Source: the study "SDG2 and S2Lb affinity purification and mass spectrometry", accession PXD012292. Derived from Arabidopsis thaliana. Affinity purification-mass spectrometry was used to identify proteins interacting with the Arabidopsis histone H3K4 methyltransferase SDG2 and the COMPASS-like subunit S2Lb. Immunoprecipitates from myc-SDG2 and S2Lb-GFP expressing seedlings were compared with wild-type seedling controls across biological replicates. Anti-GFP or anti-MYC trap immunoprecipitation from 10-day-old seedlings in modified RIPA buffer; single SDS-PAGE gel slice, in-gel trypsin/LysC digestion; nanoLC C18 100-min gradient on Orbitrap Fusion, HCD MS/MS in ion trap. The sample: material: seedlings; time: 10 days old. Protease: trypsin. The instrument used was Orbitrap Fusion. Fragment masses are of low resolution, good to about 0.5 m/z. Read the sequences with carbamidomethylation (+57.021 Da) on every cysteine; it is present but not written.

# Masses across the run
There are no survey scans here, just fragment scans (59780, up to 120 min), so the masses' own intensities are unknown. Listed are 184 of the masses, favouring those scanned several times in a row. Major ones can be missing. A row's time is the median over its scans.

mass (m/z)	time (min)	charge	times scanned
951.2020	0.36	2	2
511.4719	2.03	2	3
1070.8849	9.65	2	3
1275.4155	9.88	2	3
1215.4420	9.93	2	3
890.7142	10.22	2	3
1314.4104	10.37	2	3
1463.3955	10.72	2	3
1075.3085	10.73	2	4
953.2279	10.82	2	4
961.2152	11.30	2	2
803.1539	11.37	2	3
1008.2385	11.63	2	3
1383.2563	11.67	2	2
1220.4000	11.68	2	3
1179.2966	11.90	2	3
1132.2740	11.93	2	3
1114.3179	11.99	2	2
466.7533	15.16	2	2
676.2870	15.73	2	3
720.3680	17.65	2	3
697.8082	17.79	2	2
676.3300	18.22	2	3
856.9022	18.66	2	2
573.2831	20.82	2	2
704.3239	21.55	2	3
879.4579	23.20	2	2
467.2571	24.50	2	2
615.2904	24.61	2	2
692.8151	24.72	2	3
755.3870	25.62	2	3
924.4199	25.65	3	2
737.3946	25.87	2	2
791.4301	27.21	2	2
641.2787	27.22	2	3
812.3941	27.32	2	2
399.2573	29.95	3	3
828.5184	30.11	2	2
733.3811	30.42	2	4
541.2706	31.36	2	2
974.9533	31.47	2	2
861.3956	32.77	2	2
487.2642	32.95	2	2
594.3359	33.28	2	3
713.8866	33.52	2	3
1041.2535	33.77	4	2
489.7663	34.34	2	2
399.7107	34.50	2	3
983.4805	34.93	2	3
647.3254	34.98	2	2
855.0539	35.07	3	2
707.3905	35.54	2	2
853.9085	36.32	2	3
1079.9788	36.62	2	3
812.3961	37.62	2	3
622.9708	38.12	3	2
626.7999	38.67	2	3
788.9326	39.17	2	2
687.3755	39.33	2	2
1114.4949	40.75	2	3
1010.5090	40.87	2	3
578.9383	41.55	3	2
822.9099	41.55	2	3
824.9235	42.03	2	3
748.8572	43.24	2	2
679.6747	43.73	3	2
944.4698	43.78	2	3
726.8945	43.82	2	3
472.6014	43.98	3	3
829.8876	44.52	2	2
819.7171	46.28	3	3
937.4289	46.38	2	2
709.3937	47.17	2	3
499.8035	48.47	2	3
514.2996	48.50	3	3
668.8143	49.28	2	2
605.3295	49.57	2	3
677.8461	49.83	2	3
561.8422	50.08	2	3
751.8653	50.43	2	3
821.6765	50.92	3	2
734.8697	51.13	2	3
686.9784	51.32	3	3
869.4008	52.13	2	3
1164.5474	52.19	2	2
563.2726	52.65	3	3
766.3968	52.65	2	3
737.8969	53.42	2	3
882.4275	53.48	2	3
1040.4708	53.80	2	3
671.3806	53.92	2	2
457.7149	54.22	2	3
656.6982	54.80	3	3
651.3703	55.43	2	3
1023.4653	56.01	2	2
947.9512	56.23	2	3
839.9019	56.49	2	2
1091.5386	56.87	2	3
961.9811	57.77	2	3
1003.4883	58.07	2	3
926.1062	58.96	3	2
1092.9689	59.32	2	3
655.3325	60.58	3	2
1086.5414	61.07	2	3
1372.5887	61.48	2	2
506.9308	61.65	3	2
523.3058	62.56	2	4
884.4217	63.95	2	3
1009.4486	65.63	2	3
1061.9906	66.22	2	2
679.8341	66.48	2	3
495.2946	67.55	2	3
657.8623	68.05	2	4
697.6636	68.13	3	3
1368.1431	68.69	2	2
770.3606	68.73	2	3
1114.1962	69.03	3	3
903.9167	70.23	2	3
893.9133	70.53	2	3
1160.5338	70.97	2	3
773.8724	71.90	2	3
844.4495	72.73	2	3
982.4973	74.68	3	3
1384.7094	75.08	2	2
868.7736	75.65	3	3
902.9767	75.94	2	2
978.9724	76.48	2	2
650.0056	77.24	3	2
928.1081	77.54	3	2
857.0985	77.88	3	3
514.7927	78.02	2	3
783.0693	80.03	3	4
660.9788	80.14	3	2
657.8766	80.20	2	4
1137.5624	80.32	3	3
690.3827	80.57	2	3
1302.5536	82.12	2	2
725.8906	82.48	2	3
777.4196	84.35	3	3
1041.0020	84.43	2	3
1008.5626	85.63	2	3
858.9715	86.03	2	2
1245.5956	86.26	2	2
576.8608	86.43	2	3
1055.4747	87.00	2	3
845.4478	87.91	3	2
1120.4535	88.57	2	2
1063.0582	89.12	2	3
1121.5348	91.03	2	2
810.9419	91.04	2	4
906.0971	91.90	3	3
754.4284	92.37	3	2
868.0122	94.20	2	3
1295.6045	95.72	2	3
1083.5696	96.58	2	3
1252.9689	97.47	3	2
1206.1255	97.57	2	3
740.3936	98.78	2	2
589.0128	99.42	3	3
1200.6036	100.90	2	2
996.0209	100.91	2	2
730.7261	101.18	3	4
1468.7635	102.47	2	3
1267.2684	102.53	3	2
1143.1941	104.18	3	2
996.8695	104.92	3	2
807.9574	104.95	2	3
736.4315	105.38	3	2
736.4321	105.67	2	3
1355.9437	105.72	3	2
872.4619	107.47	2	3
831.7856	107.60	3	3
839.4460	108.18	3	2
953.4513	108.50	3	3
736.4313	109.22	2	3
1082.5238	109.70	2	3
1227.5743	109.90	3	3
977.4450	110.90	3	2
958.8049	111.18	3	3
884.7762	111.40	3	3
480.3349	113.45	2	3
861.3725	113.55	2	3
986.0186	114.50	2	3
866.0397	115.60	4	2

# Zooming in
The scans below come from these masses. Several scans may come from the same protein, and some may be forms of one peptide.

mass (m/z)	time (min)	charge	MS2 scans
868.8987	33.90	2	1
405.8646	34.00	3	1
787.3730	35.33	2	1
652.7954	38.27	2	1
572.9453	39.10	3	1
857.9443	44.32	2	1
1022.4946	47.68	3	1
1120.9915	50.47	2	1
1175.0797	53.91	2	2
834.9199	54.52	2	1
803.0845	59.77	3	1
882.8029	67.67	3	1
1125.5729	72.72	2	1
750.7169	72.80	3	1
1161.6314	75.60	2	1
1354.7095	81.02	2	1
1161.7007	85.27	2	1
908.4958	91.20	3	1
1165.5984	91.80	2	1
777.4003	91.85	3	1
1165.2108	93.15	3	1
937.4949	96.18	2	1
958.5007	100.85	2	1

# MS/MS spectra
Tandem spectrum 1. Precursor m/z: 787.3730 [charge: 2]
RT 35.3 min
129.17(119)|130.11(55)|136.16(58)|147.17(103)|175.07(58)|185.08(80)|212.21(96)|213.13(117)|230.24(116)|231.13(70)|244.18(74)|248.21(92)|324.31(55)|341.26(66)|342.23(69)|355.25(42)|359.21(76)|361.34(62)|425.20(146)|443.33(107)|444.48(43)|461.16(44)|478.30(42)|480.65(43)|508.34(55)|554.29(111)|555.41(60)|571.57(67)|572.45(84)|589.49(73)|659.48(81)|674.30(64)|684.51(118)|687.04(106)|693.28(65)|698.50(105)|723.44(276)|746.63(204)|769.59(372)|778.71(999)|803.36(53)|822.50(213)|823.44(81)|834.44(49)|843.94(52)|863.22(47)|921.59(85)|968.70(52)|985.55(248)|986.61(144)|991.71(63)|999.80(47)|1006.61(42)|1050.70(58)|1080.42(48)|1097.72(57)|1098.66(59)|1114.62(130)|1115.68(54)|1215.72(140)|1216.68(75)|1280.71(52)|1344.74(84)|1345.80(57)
Fragment annotation: y1 (147.17), y2 (248.21), y3 (361.34), y4 (508.34), y6 (723.44), y7 (822.50), y8 (985.55), y9 (1114.62), y10 (1215.72), y11 (1344.74), b3 (359.21), y1-H2O (129.17), b2-H2O (212.21), b2-NH3 (213.13), b3-H2O (341.26), b3-NH3 (342.23), b4-NH3 (443.33), b7-NH3 (834.44), b2 or y2-H2O (230.24), parent-H2O^2 (778.71), immonium Y (136.16), b4-NH3 isotope (444.48), y7 isotope (823.44), y8 isotope (986.61), y9 isotope (1115.68), y10 isotope (1216.68), y11 isotope (1345.80)
ID: QTETEYVSQM[+15.9949]LTK
Estimated confidence: high

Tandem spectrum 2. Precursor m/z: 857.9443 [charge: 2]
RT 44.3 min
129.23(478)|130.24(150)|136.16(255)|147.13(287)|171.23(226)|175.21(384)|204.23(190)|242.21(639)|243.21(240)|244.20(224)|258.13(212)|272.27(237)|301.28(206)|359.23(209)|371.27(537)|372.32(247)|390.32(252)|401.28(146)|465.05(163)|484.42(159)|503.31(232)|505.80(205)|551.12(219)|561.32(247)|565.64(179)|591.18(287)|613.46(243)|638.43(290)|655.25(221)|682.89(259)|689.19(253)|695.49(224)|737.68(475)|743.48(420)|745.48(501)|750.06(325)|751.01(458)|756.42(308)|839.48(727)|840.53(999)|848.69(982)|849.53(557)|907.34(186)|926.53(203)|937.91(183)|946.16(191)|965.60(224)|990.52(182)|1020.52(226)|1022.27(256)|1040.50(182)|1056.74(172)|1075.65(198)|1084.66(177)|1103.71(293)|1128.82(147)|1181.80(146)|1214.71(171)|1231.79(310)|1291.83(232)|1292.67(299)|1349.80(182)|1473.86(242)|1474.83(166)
Fragment annotation: y1 (147.13), y3 (390.32), y4 (503.31), y9 (1103.71), y10 (1231.79), y12 (1473.86), y12^2 (737.68), b2 (242.21), b3 (371.27), b4 (484.42), b9 (1084.66), y1-H2O (129.23), y2-H2O (258.13), y5-H2O (613.46), y6-NH3 (743.48), y10-NH3 (1214.71), parent-H2O^2 (848.69), y12 isotope (1474.83)
ID: LQEIQDDLEKINEK
Estimated confidence: high

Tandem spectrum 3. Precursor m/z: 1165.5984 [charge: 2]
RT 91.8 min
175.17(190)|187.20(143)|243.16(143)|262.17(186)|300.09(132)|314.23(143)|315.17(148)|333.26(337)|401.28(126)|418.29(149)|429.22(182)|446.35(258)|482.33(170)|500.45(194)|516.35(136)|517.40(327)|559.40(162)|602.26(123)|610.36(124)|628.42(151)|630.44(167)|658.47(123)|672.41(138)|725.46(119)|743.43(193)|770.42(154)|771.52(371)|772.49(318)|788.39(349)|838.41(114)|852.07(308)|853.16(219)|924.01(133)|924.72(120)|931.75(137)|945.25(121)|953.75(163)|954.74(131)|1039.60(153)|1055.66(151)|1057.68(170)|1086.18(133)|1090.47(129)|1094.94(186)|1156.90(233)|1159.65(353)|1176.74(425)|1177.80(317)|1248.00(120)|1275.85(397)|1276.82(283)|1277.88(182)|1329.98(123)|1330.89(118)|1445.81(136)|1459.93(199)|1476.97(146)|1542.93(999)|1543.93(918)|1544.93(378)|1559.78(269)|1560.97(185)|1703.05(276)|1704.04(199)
Fragment annotation: y1 (175.17), y2 (262.17), y3 (333.26), y4 (446.35), y5 (517.40), y6 (630.44), y7 (743.43), y11 (1176.74), y12 (1275.85), y14 (1445.81), y15 (1542.93), y16 (1703.05), y16^2 (852.07), b2 (187.20), b3 (300.09), b4 (429.22), b6 (628.42), b7 (788.39), b10 (1055.66), y3-H2O (315.17), y7-H2O (725.46), y11-NH3 (1159.65), b5-H2O (482.33), b6-H2O (610.36), b7-H2O (770.42), b7-NH3 (771.52), a4 (401.28), a15 (1559.78), b5 or y5-NH3 (500.45), parent-H2O^2 (1156.90), y11 isotope (1177.80), y12 isotope (1276.82), y15 isotope (1543.93), y16 isotope (1704.04)
ID: SVLEAQCPGIVSCADIIALASR
Estimated confidence: high

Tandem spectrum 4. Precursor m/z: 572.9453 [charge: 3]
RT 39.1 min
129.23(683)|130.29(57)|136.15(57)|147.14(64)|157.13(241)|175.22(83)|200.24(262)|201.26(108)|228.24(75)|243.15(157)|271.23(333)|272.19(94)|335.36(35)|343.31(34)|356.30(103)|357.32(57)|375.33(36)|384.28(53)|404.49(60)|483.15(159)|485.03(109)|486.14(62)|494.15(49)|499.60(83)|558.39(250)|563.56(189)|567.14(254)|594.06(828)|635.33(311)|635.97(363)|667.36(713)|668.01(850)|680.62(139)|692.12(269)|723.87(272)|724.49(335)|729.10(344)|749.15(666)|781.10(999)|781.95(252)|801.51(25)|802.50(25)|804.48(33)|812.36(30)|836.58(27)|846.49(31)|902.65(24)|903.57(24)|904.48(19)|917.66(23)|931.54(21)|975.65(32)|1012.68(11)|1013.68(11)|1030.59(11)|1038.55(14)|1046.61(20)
Fragment annotation: y1 (175.22), y3 (485.03), y10^2 (680.62), y11^2 (723.87), y11^3 (483.15), y12^2 (781.10), b2 (271.23), y1-H2O (157.13), a1 (129.23), a2 or y3^2 (243.15), parent-H2O^3 (567.14)
ID: RNSQLSREM[+15.9949]NFYR
Estimated confidence: low

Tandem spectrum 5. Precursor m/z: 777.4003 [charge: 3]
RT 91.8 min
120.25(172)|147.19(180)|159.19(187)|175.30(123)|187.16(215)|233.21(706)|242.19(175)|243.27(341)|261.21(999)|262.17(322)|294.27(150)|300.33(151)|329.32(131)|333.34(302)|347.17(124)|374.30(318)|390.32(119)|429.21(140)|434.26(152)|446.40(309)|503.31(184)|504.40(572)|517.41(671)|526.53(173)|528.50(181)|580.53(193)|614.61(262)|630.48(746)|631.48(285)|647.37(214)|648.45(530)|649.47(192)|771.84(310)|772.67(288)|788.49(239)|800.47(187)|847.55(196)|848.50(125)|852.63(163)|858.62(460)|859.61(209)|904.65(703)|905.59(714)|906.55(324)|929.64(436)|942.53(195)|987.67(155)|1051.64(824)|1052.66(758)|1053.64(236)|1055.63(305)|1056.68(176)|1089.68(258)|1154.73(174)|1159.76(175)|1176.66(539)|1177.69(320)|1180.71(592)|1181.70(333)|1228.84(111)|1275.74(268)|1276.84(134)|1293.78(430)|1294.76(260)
Same neutral mass as scan 3, in a different charge state and at about the same time. Recurring here: scan 3's b10, y1, y3, y4, y5, y6, y11 and y12.
Fragment annotation: y1 (175.30), y3 (333.34), y4 (446.40), y5 (517.41), y6 (630.48), y8 (858.62), y9 (929.64), y10 (1089.68), y11 (1176.66), y12 (1275.74), b2 (187.16), b3 (300.33), b7 (788.49), b9 (942.53), b10 (1055.63), b10^2 (528.50), b11 (1154.73), a2 (159.19), y6 isotope (631.48), y8 isotope (859.61), b10 isotope (1056.68), y11 isotope (1177.69), y12 isotope (1276.84)
ID: SVLEAQCPGIVSCADIIALASR
Estimated confidence: high

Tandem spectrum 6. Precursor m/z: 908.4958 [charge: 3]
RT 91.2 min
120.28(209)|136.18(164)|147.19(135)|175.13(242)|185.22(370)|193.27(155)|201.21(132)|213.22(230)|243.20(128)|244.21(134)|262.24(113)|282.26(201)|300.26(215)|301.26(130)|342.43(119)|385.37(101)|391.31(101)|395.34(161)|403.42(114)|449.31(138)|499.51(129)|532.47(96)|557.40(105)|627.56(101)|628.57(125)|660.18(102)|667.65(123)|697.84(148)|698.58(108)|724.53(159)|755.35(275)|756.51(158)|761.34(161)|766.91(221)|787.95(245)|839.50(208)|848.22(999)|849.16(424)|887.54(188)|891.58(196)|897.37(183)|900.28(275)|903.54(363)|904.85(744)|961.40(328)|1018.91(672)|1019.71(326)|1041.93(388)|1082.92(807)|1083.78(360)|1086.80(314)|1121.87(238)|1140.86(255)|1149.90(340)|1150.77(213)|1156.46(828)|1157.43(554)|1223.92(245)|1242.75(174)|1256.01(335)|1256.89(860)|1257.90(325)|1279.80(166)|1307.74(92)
Fragment annotation: y1 (147.19), y4 (403.42), y10^2 (557.40), y13^2 (697.84), y14^2 (755.35), y16^2 (848.22), y17^2 (904.85), y18^2 (961.40), y19^2 (1018.91), y20^2 (1082.92), y21^2 (1156.46), y23^2 (1256.01), b2 (213.22), b3 (300.26), b10 (1086.80), b3-H2O (282.26), b4-H2O (395.34), a2 (185.22), a4 or y4-H2O (385.37), y5 or a5 (532.47), immonium F (120.28)
ID: LVSLFQDLLGENPAIRPINTEGAQK
Estimated confidence: high

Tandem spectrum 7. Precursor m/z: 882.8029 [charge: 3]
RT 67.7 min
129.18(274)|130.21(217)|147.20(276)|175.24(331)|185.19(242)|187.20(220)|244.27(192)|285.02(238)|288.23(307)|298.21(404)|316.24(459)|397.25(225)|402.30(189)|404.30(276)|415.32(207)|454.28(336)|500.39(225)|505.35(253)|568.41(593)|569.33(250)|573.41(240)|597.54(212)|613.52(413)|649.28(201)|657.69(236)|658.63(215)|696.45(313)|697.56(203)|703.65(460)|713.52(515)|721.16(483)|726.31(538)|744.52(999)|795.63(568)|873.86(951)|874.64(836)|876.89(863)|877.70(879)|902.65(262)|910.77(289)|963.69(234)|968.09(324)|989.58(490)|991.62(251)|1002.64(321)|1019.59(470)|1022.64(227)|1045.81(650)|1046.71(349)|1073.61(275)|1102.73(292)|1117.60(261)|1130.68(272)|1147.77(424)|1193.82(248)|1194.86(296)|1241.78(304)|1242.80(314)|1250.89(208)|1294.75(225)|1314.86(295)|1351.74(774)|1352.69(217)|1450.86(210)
Fragment annotation: y1 (147.20), y4 (404.30), y7 (713.52), y9 (963.69), y11 (1193.82), y11^2 (597.54), y13^2 (703.65), b5 (613.52), b6 (726.31), b8^2 (500.39), b22^2 (1250.89), y1-H2O (129.18), b10 or b22-H2O^2 (1241.78), parent-H2O^3 (876.89)
ID: LRDVEILCQNPDTEHLPLVGSIK
Estimated confidence: high

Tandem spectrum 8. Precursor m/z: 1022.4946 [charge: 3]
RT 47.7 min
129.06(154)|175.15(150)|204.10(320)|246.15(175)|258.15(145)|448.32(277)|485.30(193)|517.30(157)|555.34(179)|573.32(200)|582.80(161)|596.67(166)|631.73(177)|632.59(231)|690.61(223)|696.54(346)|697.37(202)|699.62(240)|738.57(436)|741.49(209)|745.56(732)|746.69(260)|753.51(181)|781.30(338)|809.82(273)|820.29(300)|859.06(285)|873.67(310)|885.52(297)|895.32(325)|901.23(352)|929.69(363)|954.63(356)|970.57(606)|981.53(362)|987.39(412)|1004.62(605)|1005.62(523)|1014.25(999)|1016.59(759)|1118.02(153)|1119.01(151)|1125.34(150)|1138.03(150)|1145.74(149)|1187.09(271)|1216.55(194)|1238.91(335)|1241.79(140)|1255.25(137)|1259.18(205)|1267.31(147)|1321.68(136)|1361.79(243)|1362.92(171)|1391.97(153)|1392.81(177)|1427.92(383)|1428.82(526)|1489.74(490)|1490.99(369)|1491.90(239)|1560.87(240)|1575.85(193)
Fragment annotation: y9^2 (517.30), y12 (1392.81), y13 (1489.74), y13^2 (745.56), y14 (1560.87), y14^2 (781.30), y21^2 (1145.74), y26^3 (970.57), b11^2 (631.73), b12^2 (696.54), b14 (1575.85), y2-H2O (258.15), b24-H2O^2 (1321.68), a1 or y1-H2O (129.06), y5-NH3 or b10-H2O^2 (573.32)
ID: RYEIVNGTTEVELAPEDDTKVDQGEEK as its M+1 isotope
Estimated confidence: very low

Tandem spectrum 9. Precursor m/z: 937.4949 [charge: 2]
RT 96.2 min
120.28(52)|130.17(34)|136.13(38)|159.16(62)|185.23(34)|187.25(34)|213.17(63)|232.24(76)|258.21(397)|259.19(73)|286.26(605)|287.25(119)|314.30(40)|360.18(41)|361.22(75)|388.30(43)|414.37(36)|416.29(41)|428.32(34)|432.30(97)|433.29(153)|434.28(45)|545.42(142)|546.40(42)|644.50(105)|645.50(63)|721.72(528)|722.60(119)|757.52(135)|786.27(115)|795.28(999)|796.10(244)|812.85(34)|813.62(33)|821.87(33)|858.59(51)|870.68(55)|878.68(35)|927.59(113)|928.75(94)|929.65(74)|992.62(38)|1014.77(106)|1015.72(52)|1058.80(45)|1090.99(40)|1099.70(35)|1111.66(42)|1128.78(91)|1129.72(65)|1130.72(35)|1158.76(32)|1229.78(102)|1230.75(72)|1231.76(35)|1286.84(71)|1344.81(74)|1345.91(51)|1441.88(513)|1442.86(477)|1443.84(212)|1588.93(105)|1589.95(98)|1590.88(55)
Fragment annotation: y2 (232.24), y3 (361.22), y4 (432.30), y5 (545.42), y6 (644.50), y7 (757.52), y8 (870.68), y9 (927.59), y10 (1014.77), y11 (1128.78), y12 (1229.78), y13 (1344.81), y14 (1441.88), y14^2 (721.72), y15 (1588.93), y15^2 (795.28), b2 (286.26), b3 (433.29), b11 (1230.75), y4-H2O (414.37), y11-NH3 (1111.66), y15-H2O^2 (786.27), b3-NH3 (416.29), b10-H2O (1099.70), a2 (258.21), immonium F (120.28), b3 isotope (434.28), y5 isotope (546.40), y10 isotope (1015.72), y11 isotope (1129.72), b11 isotope (1231.76), y13 isotope (1345.91), y15 isotope (1589.95)
ID: WVFPDTNSGIIVLAEGR
Estimated confidence: high

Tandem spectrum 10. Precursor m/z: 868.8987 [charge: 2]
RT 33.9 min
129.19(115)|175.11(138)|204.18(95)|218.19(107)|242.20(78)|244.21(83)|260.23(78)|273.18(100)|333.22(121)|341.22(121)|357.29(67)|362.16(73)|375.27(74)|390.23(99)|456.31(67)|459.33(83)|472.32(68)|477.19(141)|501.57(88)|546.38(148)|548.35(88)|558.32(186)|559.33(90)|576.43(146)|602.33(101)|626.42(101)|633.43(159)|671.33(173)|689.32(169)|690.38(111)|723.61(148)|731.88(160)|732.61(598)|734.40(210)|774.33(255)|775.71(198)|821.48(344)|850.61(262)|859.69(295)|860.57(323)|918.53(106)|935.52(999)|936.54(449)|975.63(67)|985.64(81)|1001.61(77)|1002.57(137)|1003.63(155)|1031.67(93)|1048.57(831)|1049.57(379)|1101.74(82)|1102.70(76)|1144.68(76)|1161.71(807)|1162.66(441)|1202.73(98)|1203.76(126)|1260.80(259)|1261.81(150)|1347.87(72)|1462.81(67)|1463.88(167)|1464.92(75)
Fragment annotation: y1 (175.11), y3 (375.27), y5 (546.38), y6 (633.43), y7 (734.40), y8 (821.48), y9 (935.52), y10 (1048.57), y11 (1161.71), y12 (1260.80), y13 (1347.87), b2 (218.19), b3 (333.22), b4 (390.23), b5 (477.19), b6 (576.43), b7 (689.32), b10 (1003.63), y3-H2O (357.29), y4-NH3 (472.32), y9-NH3 (918.53), y10-NH3 (1031.67), y11-NH3 (1144.68), b6-H2O (558.32), b7-H2O (671.33), b10-H2O (985.64), a4 (362.16), a6 (548.35), a10 (975.63), b5-H2O or y9-H2O^2 (459.33), b6-H2O isotope (559.33), y9 isotope (936.54), y10 isotope (1049.57), y11 isotope (1162.66), y12 isotope (1261.81)
ID: GCDGSVLINSTSGNAER
Estimated confidence: high

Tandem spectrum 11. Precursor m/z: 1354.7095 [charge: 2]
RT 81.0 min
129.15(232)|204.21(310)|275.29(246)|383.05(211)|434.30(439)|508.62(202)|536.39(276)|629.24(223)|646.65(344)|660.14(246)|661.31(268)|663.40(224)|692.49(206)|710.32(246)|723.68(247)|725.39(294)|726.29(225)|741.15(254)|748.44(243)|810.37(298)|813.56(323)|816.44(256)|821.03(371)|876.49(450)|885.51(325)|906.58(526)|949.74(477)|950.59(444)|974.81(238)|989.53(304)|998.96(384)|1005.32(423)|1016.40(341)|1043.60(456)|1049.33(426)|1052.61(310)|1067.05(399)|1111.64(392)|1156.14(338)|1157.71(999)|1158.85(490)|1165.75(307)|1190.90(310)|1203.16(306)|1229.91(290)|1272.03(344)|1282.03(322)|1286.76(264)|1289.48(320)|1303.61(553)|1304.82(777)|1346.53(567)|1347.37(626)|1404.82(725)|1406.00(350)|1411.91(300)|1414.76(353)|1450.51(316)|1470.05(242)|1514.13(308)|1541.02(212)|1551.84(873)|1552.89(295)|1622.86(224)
Fragment annotation: y4 (434.30), y6 (663.40), y8 (876.49), y9 (989.53), y11 (1157.71), y12 (1304.82), b5 (692.49), b12 (1404.82), b13 (1551.84), y12-H2O (1286.76), a1 or y1-H2O (129.15), y11 isotope (1158.85), b12 isotope (1406.00), b13 isotope (1552.89)
ID: RLYQMQETGALLFPAINVNDSVTK
Estimated confidence: fairly high

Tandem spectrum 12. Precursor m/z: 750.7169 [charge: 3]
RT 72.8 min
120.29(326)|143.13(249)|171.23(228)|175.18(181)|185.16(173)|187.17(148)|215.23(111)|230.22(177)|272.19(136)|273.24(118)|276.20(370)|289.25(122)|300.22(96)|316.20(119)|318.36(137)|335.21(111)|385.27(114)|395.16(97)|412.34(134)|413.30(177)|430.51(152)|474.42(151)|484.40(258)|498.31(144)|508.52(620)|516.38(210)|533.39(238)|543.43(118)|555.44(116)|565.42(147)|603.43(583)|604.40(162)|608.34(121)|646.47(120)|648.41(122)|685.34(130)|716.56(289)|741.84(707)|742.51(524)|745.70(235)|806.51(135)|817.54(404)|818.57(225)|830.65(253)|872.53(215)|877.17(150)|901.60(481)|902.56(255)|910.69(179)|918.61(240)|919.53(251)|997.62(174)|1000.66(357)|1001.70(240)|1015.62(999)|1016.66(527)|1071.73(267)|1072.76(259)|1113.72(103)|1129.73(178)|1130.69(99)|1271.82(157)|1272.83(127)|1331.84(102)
Fragment annotation: y1 (175.18), y2 (289.25), y4 (516.38), y5 (603.43), y6 (716.56), y7 (817.54), y8 (918.61), y9 (1015.62), y9^2 (508.52), y10 (1129.73), y10^2 (565.42), y12 (1331.84), b2 (171.23), b3 (318.36), b5 (533.39), b6 (648.41), b8 (806.51), b9 (919.53), y2-NH3 (272.19), y3-NH3 (385.27), y9-H2O (997.62), b3-H2O (300.22), a2 (143.13), y8-NH3 or b9-H2O (901.60), immonium F (120.29), y5 isotope (604.40), y7 isotope (818.57), y9 isotope (1016.66), y10 isotope (1130.69)
ID: GLFQSDSALTTNPTTLSNINR
Estimated confidence: high

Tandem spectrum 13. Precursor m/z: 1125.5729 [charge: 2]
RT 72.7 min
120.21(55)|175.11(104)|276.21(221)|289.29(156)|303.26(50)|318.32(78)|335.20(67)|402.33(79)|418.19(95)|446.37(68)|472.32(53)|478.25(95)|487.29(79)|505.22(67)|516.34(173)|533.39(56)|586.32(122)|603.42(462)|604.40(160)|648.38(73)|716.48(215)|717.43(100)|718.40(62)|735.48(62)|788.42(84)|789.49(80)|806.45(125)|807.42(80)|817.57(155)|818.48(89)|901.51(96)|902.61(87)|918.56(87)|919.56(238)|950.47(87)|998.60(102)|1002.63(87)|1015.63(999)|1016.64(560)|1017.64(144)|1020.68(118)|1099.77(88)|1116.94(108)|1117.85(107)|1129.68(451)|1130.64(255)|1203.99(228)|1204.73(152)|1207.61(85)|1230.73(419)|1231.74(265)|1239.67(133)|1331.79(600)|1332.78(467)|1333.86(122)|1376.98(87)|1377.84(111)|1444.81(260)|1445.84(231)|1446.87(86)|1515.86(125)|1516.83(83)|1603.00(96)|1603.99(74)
Same neutral mass as scan 12, at another charge and at about the same time. The peaks in common include that scan's y2, y5, y6, y7, y8, y9, y10 and y12.
Fragment annotation: y1 (175.11), y2 (289.29), y3 (402.33), y5 (603.42), y6 (716.48), y7 (817.57), y8 (918.56), y9 (1015.63), y10 (1129.68), y11 (1230.73), y12 (1331.79), y13 (1444.81), y14 (1515.86), y15 (1603.00), b3 (318.32), b4 (446.37), b5 (533.39), b6 (648.38), b7 (735.48), b8 (806.45), b9 (919.56), b10 (1020.68), y5-NH3 (586.32), y9-NH3 (998.60), b8-H2O (788.42), b10-H2O (1002.63), a5 (505.22), y4 or b5-NH3 (516.34), b9-H2O or y8-NH3 (901.51), parent-H2O^2 (1116.94), immonium F (120.21), y5 isotope (604.40), b8 isotope (807.42), y7 isotope (818.48), y9 isotope (1016.64), y10 isotope (1130.64), y11 isotope (1231.74), y13 isotope (1445.84), y15 isotope (1603.99)
ID: GLFQSDSALTTNPTTLSNINR
Estimated confidence: high

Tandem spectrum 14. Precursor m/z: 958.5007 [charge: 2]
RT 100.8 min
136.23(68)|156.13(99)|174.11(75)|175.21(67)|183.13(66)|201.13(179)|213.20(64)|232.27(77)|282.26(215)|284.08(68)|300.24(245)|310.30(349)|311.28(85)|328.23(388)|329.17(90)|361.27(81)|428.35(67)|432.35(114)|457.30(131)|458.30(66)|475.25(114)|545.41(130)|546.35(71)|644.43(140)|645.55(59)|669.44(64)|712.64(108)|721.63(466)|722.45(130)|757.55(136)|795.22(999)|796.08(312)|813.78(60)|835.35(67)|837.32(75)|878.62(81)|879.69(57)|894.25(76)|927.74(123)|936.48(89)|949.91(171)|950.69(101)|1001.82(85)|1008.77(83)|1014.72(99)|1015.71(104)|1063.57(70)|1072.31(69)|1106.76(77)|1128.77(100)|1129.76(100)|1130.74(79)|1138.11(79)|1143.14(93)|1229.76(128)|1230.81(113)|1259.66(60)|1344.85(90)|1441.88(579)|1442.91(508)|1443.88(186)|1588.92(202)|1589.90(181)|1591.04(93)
Compared with scan 9, the neutral mass is about 42.01 Da heavier. Shared peaks include scan 9's y10, y11, y12, y13, y14, y14^2, y15 and y15^2. Moved by the same mass: scan 9's b2 to 328.23, b3 to 475.25.
Fragment annotation: y1 (175.21), y2 (232.27), y3 (361.27), y4 (432.35), y5 (545.41), y6 (644.43), y7 (757.55), y9 (927.74), y10 (1014.72), y11 (1128.77), y12 (1229.76), y13 (1344.85), y14 (1441.88), y14^2 (721.63), y15 (1588.92), y15^2 (795.22), b2 (328.23), b3 (475.25), y14-H2O^2 (712.64), b2-H2O (310.30), b3-H2O (457.30), b5-H2O (669.44), a1 (201.13), a2 (300.24), parent-H2O^2 (949.91), y6 isotope (645.55), y12 isotope (1230.81), y14 isotope (1442.91), y15 isotope (1589.90)
ID: [+42.0106]-WVFPDTNSGIIVLAEGR
Estimated confidence: low

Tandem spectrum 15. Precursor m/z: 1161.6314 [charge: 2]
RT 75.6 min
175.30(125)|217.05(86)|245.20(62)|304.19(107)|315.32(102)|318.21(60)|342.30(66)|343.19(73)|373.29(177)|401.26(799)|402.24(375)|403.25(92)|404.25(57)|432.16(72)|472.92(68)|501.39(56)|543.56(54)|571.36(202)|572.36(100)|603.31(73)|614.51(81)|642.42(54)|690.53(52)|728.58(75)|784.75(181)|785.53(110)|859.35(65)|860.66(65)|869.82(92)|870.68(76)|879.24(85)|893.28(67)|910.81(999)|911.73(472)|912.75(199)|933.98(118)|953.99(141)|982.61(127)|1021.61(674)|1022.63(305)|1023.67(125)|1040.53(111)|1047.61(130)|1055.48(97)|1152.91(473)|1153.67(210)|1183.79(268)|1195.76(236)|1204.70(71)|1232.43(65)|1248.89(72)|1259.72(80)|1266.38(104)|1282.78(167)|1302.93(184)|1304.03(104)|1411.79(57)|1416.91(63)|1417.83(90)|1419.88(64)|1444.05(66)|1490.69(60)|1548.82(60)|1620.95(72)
Fragment annotation: y1 (175.30), y3 (401.26), y5 (543.56), y6 (614.51), y10 (982.61), y12 (1183.79), y13 (1282.78), y14 (1419.88), y16 (1620.95), y17^2 (860.66), y18^2 (933.98), y20^2 (1055.48), b5 (603.31), b9 (1040.53), b13 (1411.79), b14-H2O (1490.69), parent-H2O^2 (1152.91)
ID: IVQDFVSNHVSNAPSLAAALIR
Estimated confidence: high

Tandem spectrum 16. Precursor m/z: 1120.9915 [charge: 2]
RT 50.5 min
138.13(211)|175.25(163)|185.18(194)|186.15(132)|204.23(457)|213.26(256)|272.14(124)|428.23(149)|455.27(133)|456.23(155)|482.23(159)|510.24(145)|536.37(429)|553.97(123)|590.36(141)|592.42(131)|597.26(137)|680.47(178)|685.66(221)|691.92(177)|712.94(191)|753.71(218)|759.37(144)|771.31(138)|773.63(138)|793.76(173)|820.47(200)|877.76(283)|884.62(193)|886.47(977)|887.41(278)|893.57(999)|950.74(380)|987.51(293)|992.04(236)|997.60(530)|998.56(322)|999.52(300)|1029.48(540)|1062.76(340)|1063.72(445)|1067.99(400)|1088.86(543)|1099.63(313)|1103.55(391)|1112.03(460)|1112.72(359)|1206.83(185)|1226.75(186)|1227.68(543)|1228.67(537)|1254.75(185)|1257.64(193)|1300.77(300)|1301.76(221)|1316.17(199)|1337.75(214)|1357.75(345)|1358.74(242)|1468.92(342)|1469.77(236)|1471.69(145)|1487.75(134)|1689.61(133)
Fragment annotation: y1 (175.25), y3 (482.23), y7 (886.47), y8 (987.51), y11 (1300.77), y12 (1357.75), y16^2 (893.57), y17^2 (950.74), b2 (213.26), b4 (456.23), b8 (884.62), b12 (1254.75), y6-H2O (771.31), b5-NH3 (536.37), b13-H2O (1337.75), a2 (185.18), a4 (428.23), parent-H2O^2 (1112.03), y7 isotope (887.41), y11 isotope (1301.76), y12 isotope (1358.74)
ID: IVENPSDEGPESTPGSYCFR
Estimated confidence: fairly high

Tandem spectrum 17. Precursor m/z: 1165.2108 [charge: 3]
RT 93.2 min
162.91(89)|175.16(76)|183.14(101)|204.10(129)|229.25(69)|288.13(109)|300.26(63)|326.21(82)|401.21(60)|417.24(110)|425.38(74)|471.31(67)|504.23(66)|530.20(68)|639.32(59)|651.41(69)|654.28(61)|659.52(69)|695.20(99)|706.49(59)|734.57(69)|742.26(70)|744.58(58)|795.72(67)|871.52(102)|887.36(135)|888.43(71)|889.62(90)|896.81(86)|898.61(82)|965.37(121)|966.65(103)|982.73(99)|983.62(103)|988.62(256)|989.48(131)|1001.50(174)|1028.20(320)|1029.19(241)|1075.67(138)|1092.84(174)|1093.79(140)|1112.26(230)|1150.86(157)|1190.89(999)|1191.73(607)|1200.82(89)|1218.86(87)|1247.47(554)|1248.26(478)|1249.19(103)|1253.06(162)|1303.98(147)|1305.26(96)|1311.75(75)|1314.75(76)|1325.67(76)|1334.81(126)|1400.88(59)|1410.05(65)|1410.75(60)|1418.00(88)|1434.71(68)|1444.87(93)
Fragment annotation: y5 (504.23), y7 (734.57), y16^2 (871.52), y19^2 (1028.20), y20^2 (1092.84), y22^2 (1190.89), y23^2 (1247.47), y24^2 (1303.98), y26^2 (1418.00), y27^3 (988.62), b2 (288.13), b3 (417.24), b4 (530.20), b5 (659.52), b7 (887.36), a12 (1410.75), b7 isotope (888.43)
ID: TWELENNILPVEPTDSASDSIFHYDDASQAK as its M+1 isotope
Estimated confidence: medium

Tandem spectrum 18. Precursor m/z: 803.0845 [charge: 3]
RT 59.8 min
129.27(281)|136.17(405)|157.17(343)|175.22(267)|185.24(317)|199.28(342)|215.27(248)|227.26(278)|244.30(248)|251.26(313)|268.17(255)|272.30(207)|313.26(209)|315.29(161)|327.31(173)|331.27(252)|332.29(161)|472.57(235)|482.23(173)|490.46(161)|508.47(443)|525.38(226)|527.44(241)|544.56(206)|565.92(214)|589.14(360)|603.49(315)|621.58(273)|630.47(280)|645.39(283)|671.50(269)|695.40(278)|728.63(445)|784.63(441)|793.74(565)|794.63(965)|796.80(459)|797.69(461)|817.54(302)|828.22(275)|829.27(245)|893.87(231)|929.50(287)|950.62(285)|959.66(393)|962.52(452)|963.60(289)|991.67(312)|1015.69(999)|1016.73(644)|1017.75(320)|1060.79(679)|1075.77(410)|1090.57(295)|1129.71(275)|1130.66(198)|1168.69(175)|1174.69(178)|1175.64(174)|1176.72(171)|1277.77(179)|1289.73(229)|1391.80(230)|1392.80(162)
Fragment annotation: y1 (175.22), y5 (603.49), y7 (817.54), y9 (1015.69), y9^2 (508.47), y10 (1129.71), b3 (327.31), b9 (962.52), b9^2 (482.23), b10 (1075.77), b11^2 (589.14), b12 (1277.77), b13 (1391.80), y1-H2O (157.17), y2-NH3 (272.30), b6-H2O (671.50), b12-H2O^2 (630.47), a1 (129.27), parent-H2O^3 (796.80), b9 isotope (963.60), y9 isotope (1016.73), y10 isotope (1130.66), b13 isotope (1392.80)
ID: RGLFQSDSALTTNPTTLSNINR as its M+1 isotope
Estimated confidence: fairly high

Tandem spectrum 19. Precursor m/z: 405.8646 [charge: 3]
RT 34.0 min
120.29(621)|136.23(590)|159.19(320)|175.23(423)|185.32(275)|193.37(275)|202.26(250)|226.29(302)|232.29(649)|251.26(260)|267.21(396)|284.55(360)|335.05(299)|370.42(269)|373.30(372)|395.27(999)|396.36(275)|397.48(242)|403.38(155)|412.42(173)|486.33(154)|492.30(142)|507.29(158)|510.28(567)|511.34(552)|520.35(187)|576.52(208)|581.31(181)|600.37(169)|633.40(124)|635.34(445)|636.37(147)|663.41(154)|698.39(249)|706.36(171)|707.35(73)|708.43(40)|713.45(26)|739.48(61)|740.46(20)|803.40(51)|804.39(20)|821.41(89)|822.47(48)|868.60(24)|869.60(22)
Fragment annotation: y1 (175.23), y2 (232.29), y3 (395.27), y4 (510.28), y5 (581.31), b2 (226.29), b3 (373.30), b4 (520.35), b5 (635.34), b6 (706.36), b7 (821.41), b7-H2O (803.40), immonium F (120.29), immonium Y (136.23), y3 isotope (396.36), b5 isotope (636.37), b6 isotope (707.35), b7 isotope (822.47)
ID: KPFFDADYGR
Estimated confidence: high

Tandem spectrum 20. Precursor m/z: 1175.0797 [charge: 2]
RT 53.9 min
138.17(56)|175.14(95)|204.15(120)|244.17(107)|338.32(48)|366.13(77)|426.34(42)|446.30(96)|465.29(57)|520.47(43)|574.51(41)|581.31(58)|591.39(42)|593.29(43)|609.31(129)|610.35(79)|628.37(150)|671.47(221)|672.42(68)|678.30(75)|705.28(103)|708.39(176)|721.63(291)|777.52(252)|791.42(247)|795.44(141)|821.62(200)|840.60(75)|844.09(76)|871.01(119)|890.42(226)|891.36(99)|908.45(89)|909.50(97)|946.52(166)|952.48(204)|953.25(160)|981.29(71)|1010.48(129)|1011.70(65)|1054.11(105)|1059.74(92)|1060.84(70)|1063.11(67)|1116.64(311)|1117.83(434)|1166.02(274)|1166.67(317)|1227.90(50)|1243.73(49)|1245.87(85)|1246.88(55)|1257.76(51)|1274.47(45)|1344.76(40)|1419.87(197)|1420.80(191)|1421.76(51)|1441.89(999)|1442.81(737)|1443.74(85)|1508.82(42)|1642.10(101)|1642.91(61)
Fragment annotation: y1 (175.14), y2 (338.32), y4 (574.51), y5 (671.47), y8 (1059.74), y9 (1116.64), y10 (1245.87), y11 (1344.76), y12 (1441.89), y12^2 (721.63), y14 (1642.10), y14^2 (821.62), y15^2 (871.01), y16^2 (952.48), y19^2 (1117.83), b2 (244.17), b4 (446.30), b5 (609.31), b6 (708.39), b7 (795.44), b8 (908.45), b5-H2O (591.39), b7-H2O (777.52), b8-H2O (890.42), a5 (581.31), parent-H2O^2 (1166.02), y5 isotope (672.42), b8-H2O isotope (891.36), y8 isotope (1060.84), y10 isotope (1246.88), y12 isotope (1442.81), y14 isotope (1642.91)
ID: DQSDYVSIPVEGPYKPVHYR
Estimated confidence: high

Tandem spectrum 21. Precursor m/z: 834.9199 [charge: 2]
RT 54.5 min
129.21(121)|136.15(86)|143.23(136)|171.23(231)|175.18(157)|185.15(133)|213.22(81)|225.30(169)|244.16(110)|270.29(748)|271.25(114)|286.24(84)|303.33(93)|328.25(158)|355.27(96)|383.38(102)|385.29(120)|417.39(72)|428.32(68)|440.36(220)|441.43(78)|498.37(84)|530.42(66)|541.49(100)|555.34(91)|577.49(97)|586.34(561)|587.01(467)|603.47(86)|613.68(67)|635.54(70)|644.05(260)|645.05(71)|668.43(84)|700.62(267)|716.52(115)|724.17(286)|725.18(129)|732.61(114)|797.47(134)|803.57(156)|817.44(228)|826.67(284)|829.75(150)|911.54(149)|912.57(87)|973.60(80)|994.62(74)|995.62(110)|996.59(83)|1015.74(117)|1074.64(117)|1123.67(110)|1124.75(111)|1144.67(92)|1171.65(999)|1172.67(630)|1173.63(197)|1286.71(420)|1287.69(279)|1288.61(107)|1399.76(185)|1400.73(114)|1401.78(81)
Fragment annotation: y1 (175.18), y2 (303.33), y3 (440.36), y4 (555.34), y5 (668.43), y6 (797.47), y7 (911.54), y8 (1074.64), y9 (1171.65), y9^2 (586.34), y10 (1286.71), y10^2 (644.05), y11 (1399.76), y11^2 (700.62), b2 (171.23), b3 (270.29), b4 (383.38), b5 (498.37), y2-NH3 (286.24), a2 (143.23), a4 (355.27), a9 (973.60), b6-H2O or y9-H2O^2 (577.49), immonium Y (136.15), y3 isotope (441.43), y7 isotope (912.57), y9 isotope (1172.67), y10 isotope (1287.69), y11 isotope (1400.73)
ID: GLVIDPYNELDHQR
Estimated confidence: high

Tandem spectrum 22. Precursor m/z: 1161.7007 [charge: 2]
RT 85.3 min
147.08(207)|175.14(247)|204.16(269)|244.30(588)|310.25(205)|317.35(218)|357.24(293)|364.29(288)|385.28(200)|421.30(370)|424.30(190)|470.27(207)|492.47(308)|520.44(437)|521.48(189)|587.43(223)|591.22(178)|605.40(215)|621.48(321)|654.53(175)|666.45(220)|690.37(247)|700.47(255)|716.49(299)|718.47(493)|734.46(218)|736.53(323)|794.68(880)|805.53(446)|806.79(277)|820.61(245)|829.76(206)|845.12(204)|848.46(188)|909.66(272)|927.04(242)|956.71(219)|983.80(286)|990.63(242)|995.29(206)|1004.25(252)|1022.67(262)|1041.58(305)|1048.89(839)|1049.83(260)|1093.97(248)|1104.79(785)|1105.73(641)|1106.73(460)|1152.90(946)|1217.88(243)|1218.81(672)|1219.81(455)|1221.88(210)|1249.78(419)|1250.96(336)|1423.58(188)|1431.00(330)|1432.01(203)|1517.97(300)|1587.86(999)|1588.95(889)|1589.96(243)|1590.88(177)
Fragment annotation: y1 (147.08), y2 (244.30), y3 (357.24), y6 (666.45), y10 (1104.79), y11 (1217.88), y14 (1431.00), y15 (1517.97), y21^2 (1048.89), b3 (364.29), b4 (421.30), b5 (520.44), b6 (621.48), b7 (734.46), b8 (805.53), b13 (1218.81), b20^2 (983.80), y9-NH3 (990.63), b7-H2O (716.49), parent-H2O^2 (1152.90), b5 isotope (521.48), b13 isotope (1219.81), y14 isotope (1432.01)
ID: LLHGVTIASGGVLPNINPVLLPK
Estimated confidence: high

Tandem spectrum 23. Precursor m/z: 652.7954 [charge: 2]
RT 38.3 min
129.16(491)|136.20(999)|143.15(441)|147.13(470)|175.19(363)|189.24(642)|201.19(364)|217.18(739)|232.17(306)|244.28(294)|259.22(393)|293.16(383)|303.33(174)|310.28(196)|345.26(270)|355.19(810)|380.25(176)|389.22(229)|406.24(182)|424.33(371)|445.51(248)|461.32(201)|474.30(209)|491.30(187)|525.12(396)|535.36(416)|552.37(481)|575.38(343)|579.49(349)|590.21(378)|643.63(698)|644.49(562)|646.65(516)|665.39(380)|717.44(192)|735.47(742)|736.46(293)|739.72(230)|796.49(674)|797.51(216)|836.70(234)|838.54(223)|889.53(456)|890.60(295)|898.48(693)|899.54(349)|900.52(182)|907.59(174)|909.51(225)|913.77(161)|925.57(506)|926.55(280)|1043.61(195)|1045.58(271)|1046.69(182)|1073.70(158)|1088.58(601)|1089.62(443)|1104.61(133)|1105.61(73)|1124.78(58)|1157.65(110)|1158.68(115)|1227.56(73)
Fragment annotation: y1 (147.13), y2 (310.28), y3 (424.33), y4 (552.37), y5 (665.39), y6 (796.49), y7 (925.57), y8 (1088.58), b2 (217.18), b3 (380.25), b9 (1158.68), y1-H2O (129.16), y3-H2O (406.24), y7-H2O (907.59), b4-H2O (491.30), a2 (189.24), parent-H2O^2 (643.63), immonium Y (136.20), y6 isotope (797.51), y7 isotope (926.55), y8 isotope (1089.62)
ID: SEYEMIQNYK
Estimated confidence: high

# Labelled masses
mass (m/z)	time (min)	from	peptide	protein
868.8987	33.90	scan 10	GCDGSVLINSTSGNAER	PER3 (or a close relative)
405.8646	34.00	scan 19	KPFFDADYGR	At1g30680
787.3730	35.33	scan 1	QTETEYVSQM[+15.9949]LTK	At1g30680
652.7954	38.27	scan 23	SEYEMIQNYK	EB1C
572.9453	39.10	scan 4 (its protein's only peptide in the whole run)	RNSQLSREM[+15.9949]NFYR (only a guess)	QUA3, if the peptide is right (rests on one peptide)
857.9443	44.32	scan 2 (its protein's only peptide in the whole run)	LQEIQDDLEKINEK	NRP1 (or a close relative) (rests on one peptide)
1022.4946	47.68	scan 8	RYEIVNGTTEVELAPEDDTKVDQGEEK as its M+1 isotope (only a guess)	NAP1;1, if the peptide is right
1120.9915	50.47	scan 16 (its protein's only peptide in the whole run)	IVENPSDEGPESTPGSYCFR	60S ribosome subunit biogenesis protein NIP7 homolog (A0A178UZN8) (rests on one peptide)
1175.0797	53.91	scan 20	DQSDYVSIPVEGPYKPVHYR	SAHH2
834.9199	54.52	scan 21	GLVIDPYNELDHQR	At1g30680
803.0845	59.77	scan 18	RGLFQSDSALTTNPTTLSNINR as its M+1 isotope	PER3
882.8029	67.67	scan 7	LRDVEILCQNPDTEHLPLVGSIK	EB1C
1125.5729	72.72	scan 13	GLFQSDSALTTNPTTLSNINR	PER3
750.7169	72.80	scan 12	GLFQSDSALTTNPTTLSNINR	PER3
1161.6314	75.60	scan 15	IVQDFVSNHVSNAPSLAAALIR	PER3
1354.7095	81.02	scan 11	RLYQMQETGALLFPAINVNDSVTK	SAHH2
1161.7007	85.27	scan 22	LLHGVTIASGGVLPNINPVLLPK	At5g27670
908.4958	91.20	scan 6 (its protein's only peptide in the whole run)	LVSLFQDLLGENPAIRPINTEGAQK	non-specific serine/threonine protein kinase (A0A7G2EPX0) (rests on one peptide)
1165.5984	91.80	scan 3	SVLEAQCPGIVSCADIIALASR	PER3
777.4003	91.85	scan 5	SVLEAQCPGIVSCADIIALASR	PER3
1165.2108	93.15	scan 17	TWELENNILPVEPTDSASDSIFHYDDASQAK as its M+1 isotope (uncertain)	CSN5A, if the peptide is right
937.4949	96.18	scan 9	WVFPDTNSGIIVLAEGR	SAHH2
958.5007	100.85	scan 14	[+42.0106]-WVFPDTNSGIIVLAEGR (uncertain)	SAHH2, if the peptide is right

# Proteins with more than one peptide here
- Scans 1, 19 and 21: 3 peptides of Twinkle homolog protein, chloroplastic/mitochondrial (At1g30680, B5X582). These scans cover residues 508-517, 569-582 and 586-598 of its 709 residues.
- Scans 3, 5, 10, 12, 13, 15 and 18: 5 peptides of Peroxidase 3 (PER3, O23044). These scans cover residues 41-62, 72-88, 107-128 and 263-284 of its 326 residues. 1 of the peptides could also come from a close relative.
- Scans 7 and 23: 2 peptides of Microtubule-associated protein RP/EB family member 1C (EB1C, Q9FGQ6). These scans cover residues 66-75 and 229-251 of its 329 residues.
- Scans 9, 11 and 20: 3 peptides of Adenosylhomocysteinase 2 (SAHH2, Q9LK36). These scans cover residues 212-235, 378-394 and 465-484 of its 485 residues. Scan 14 may belong here too.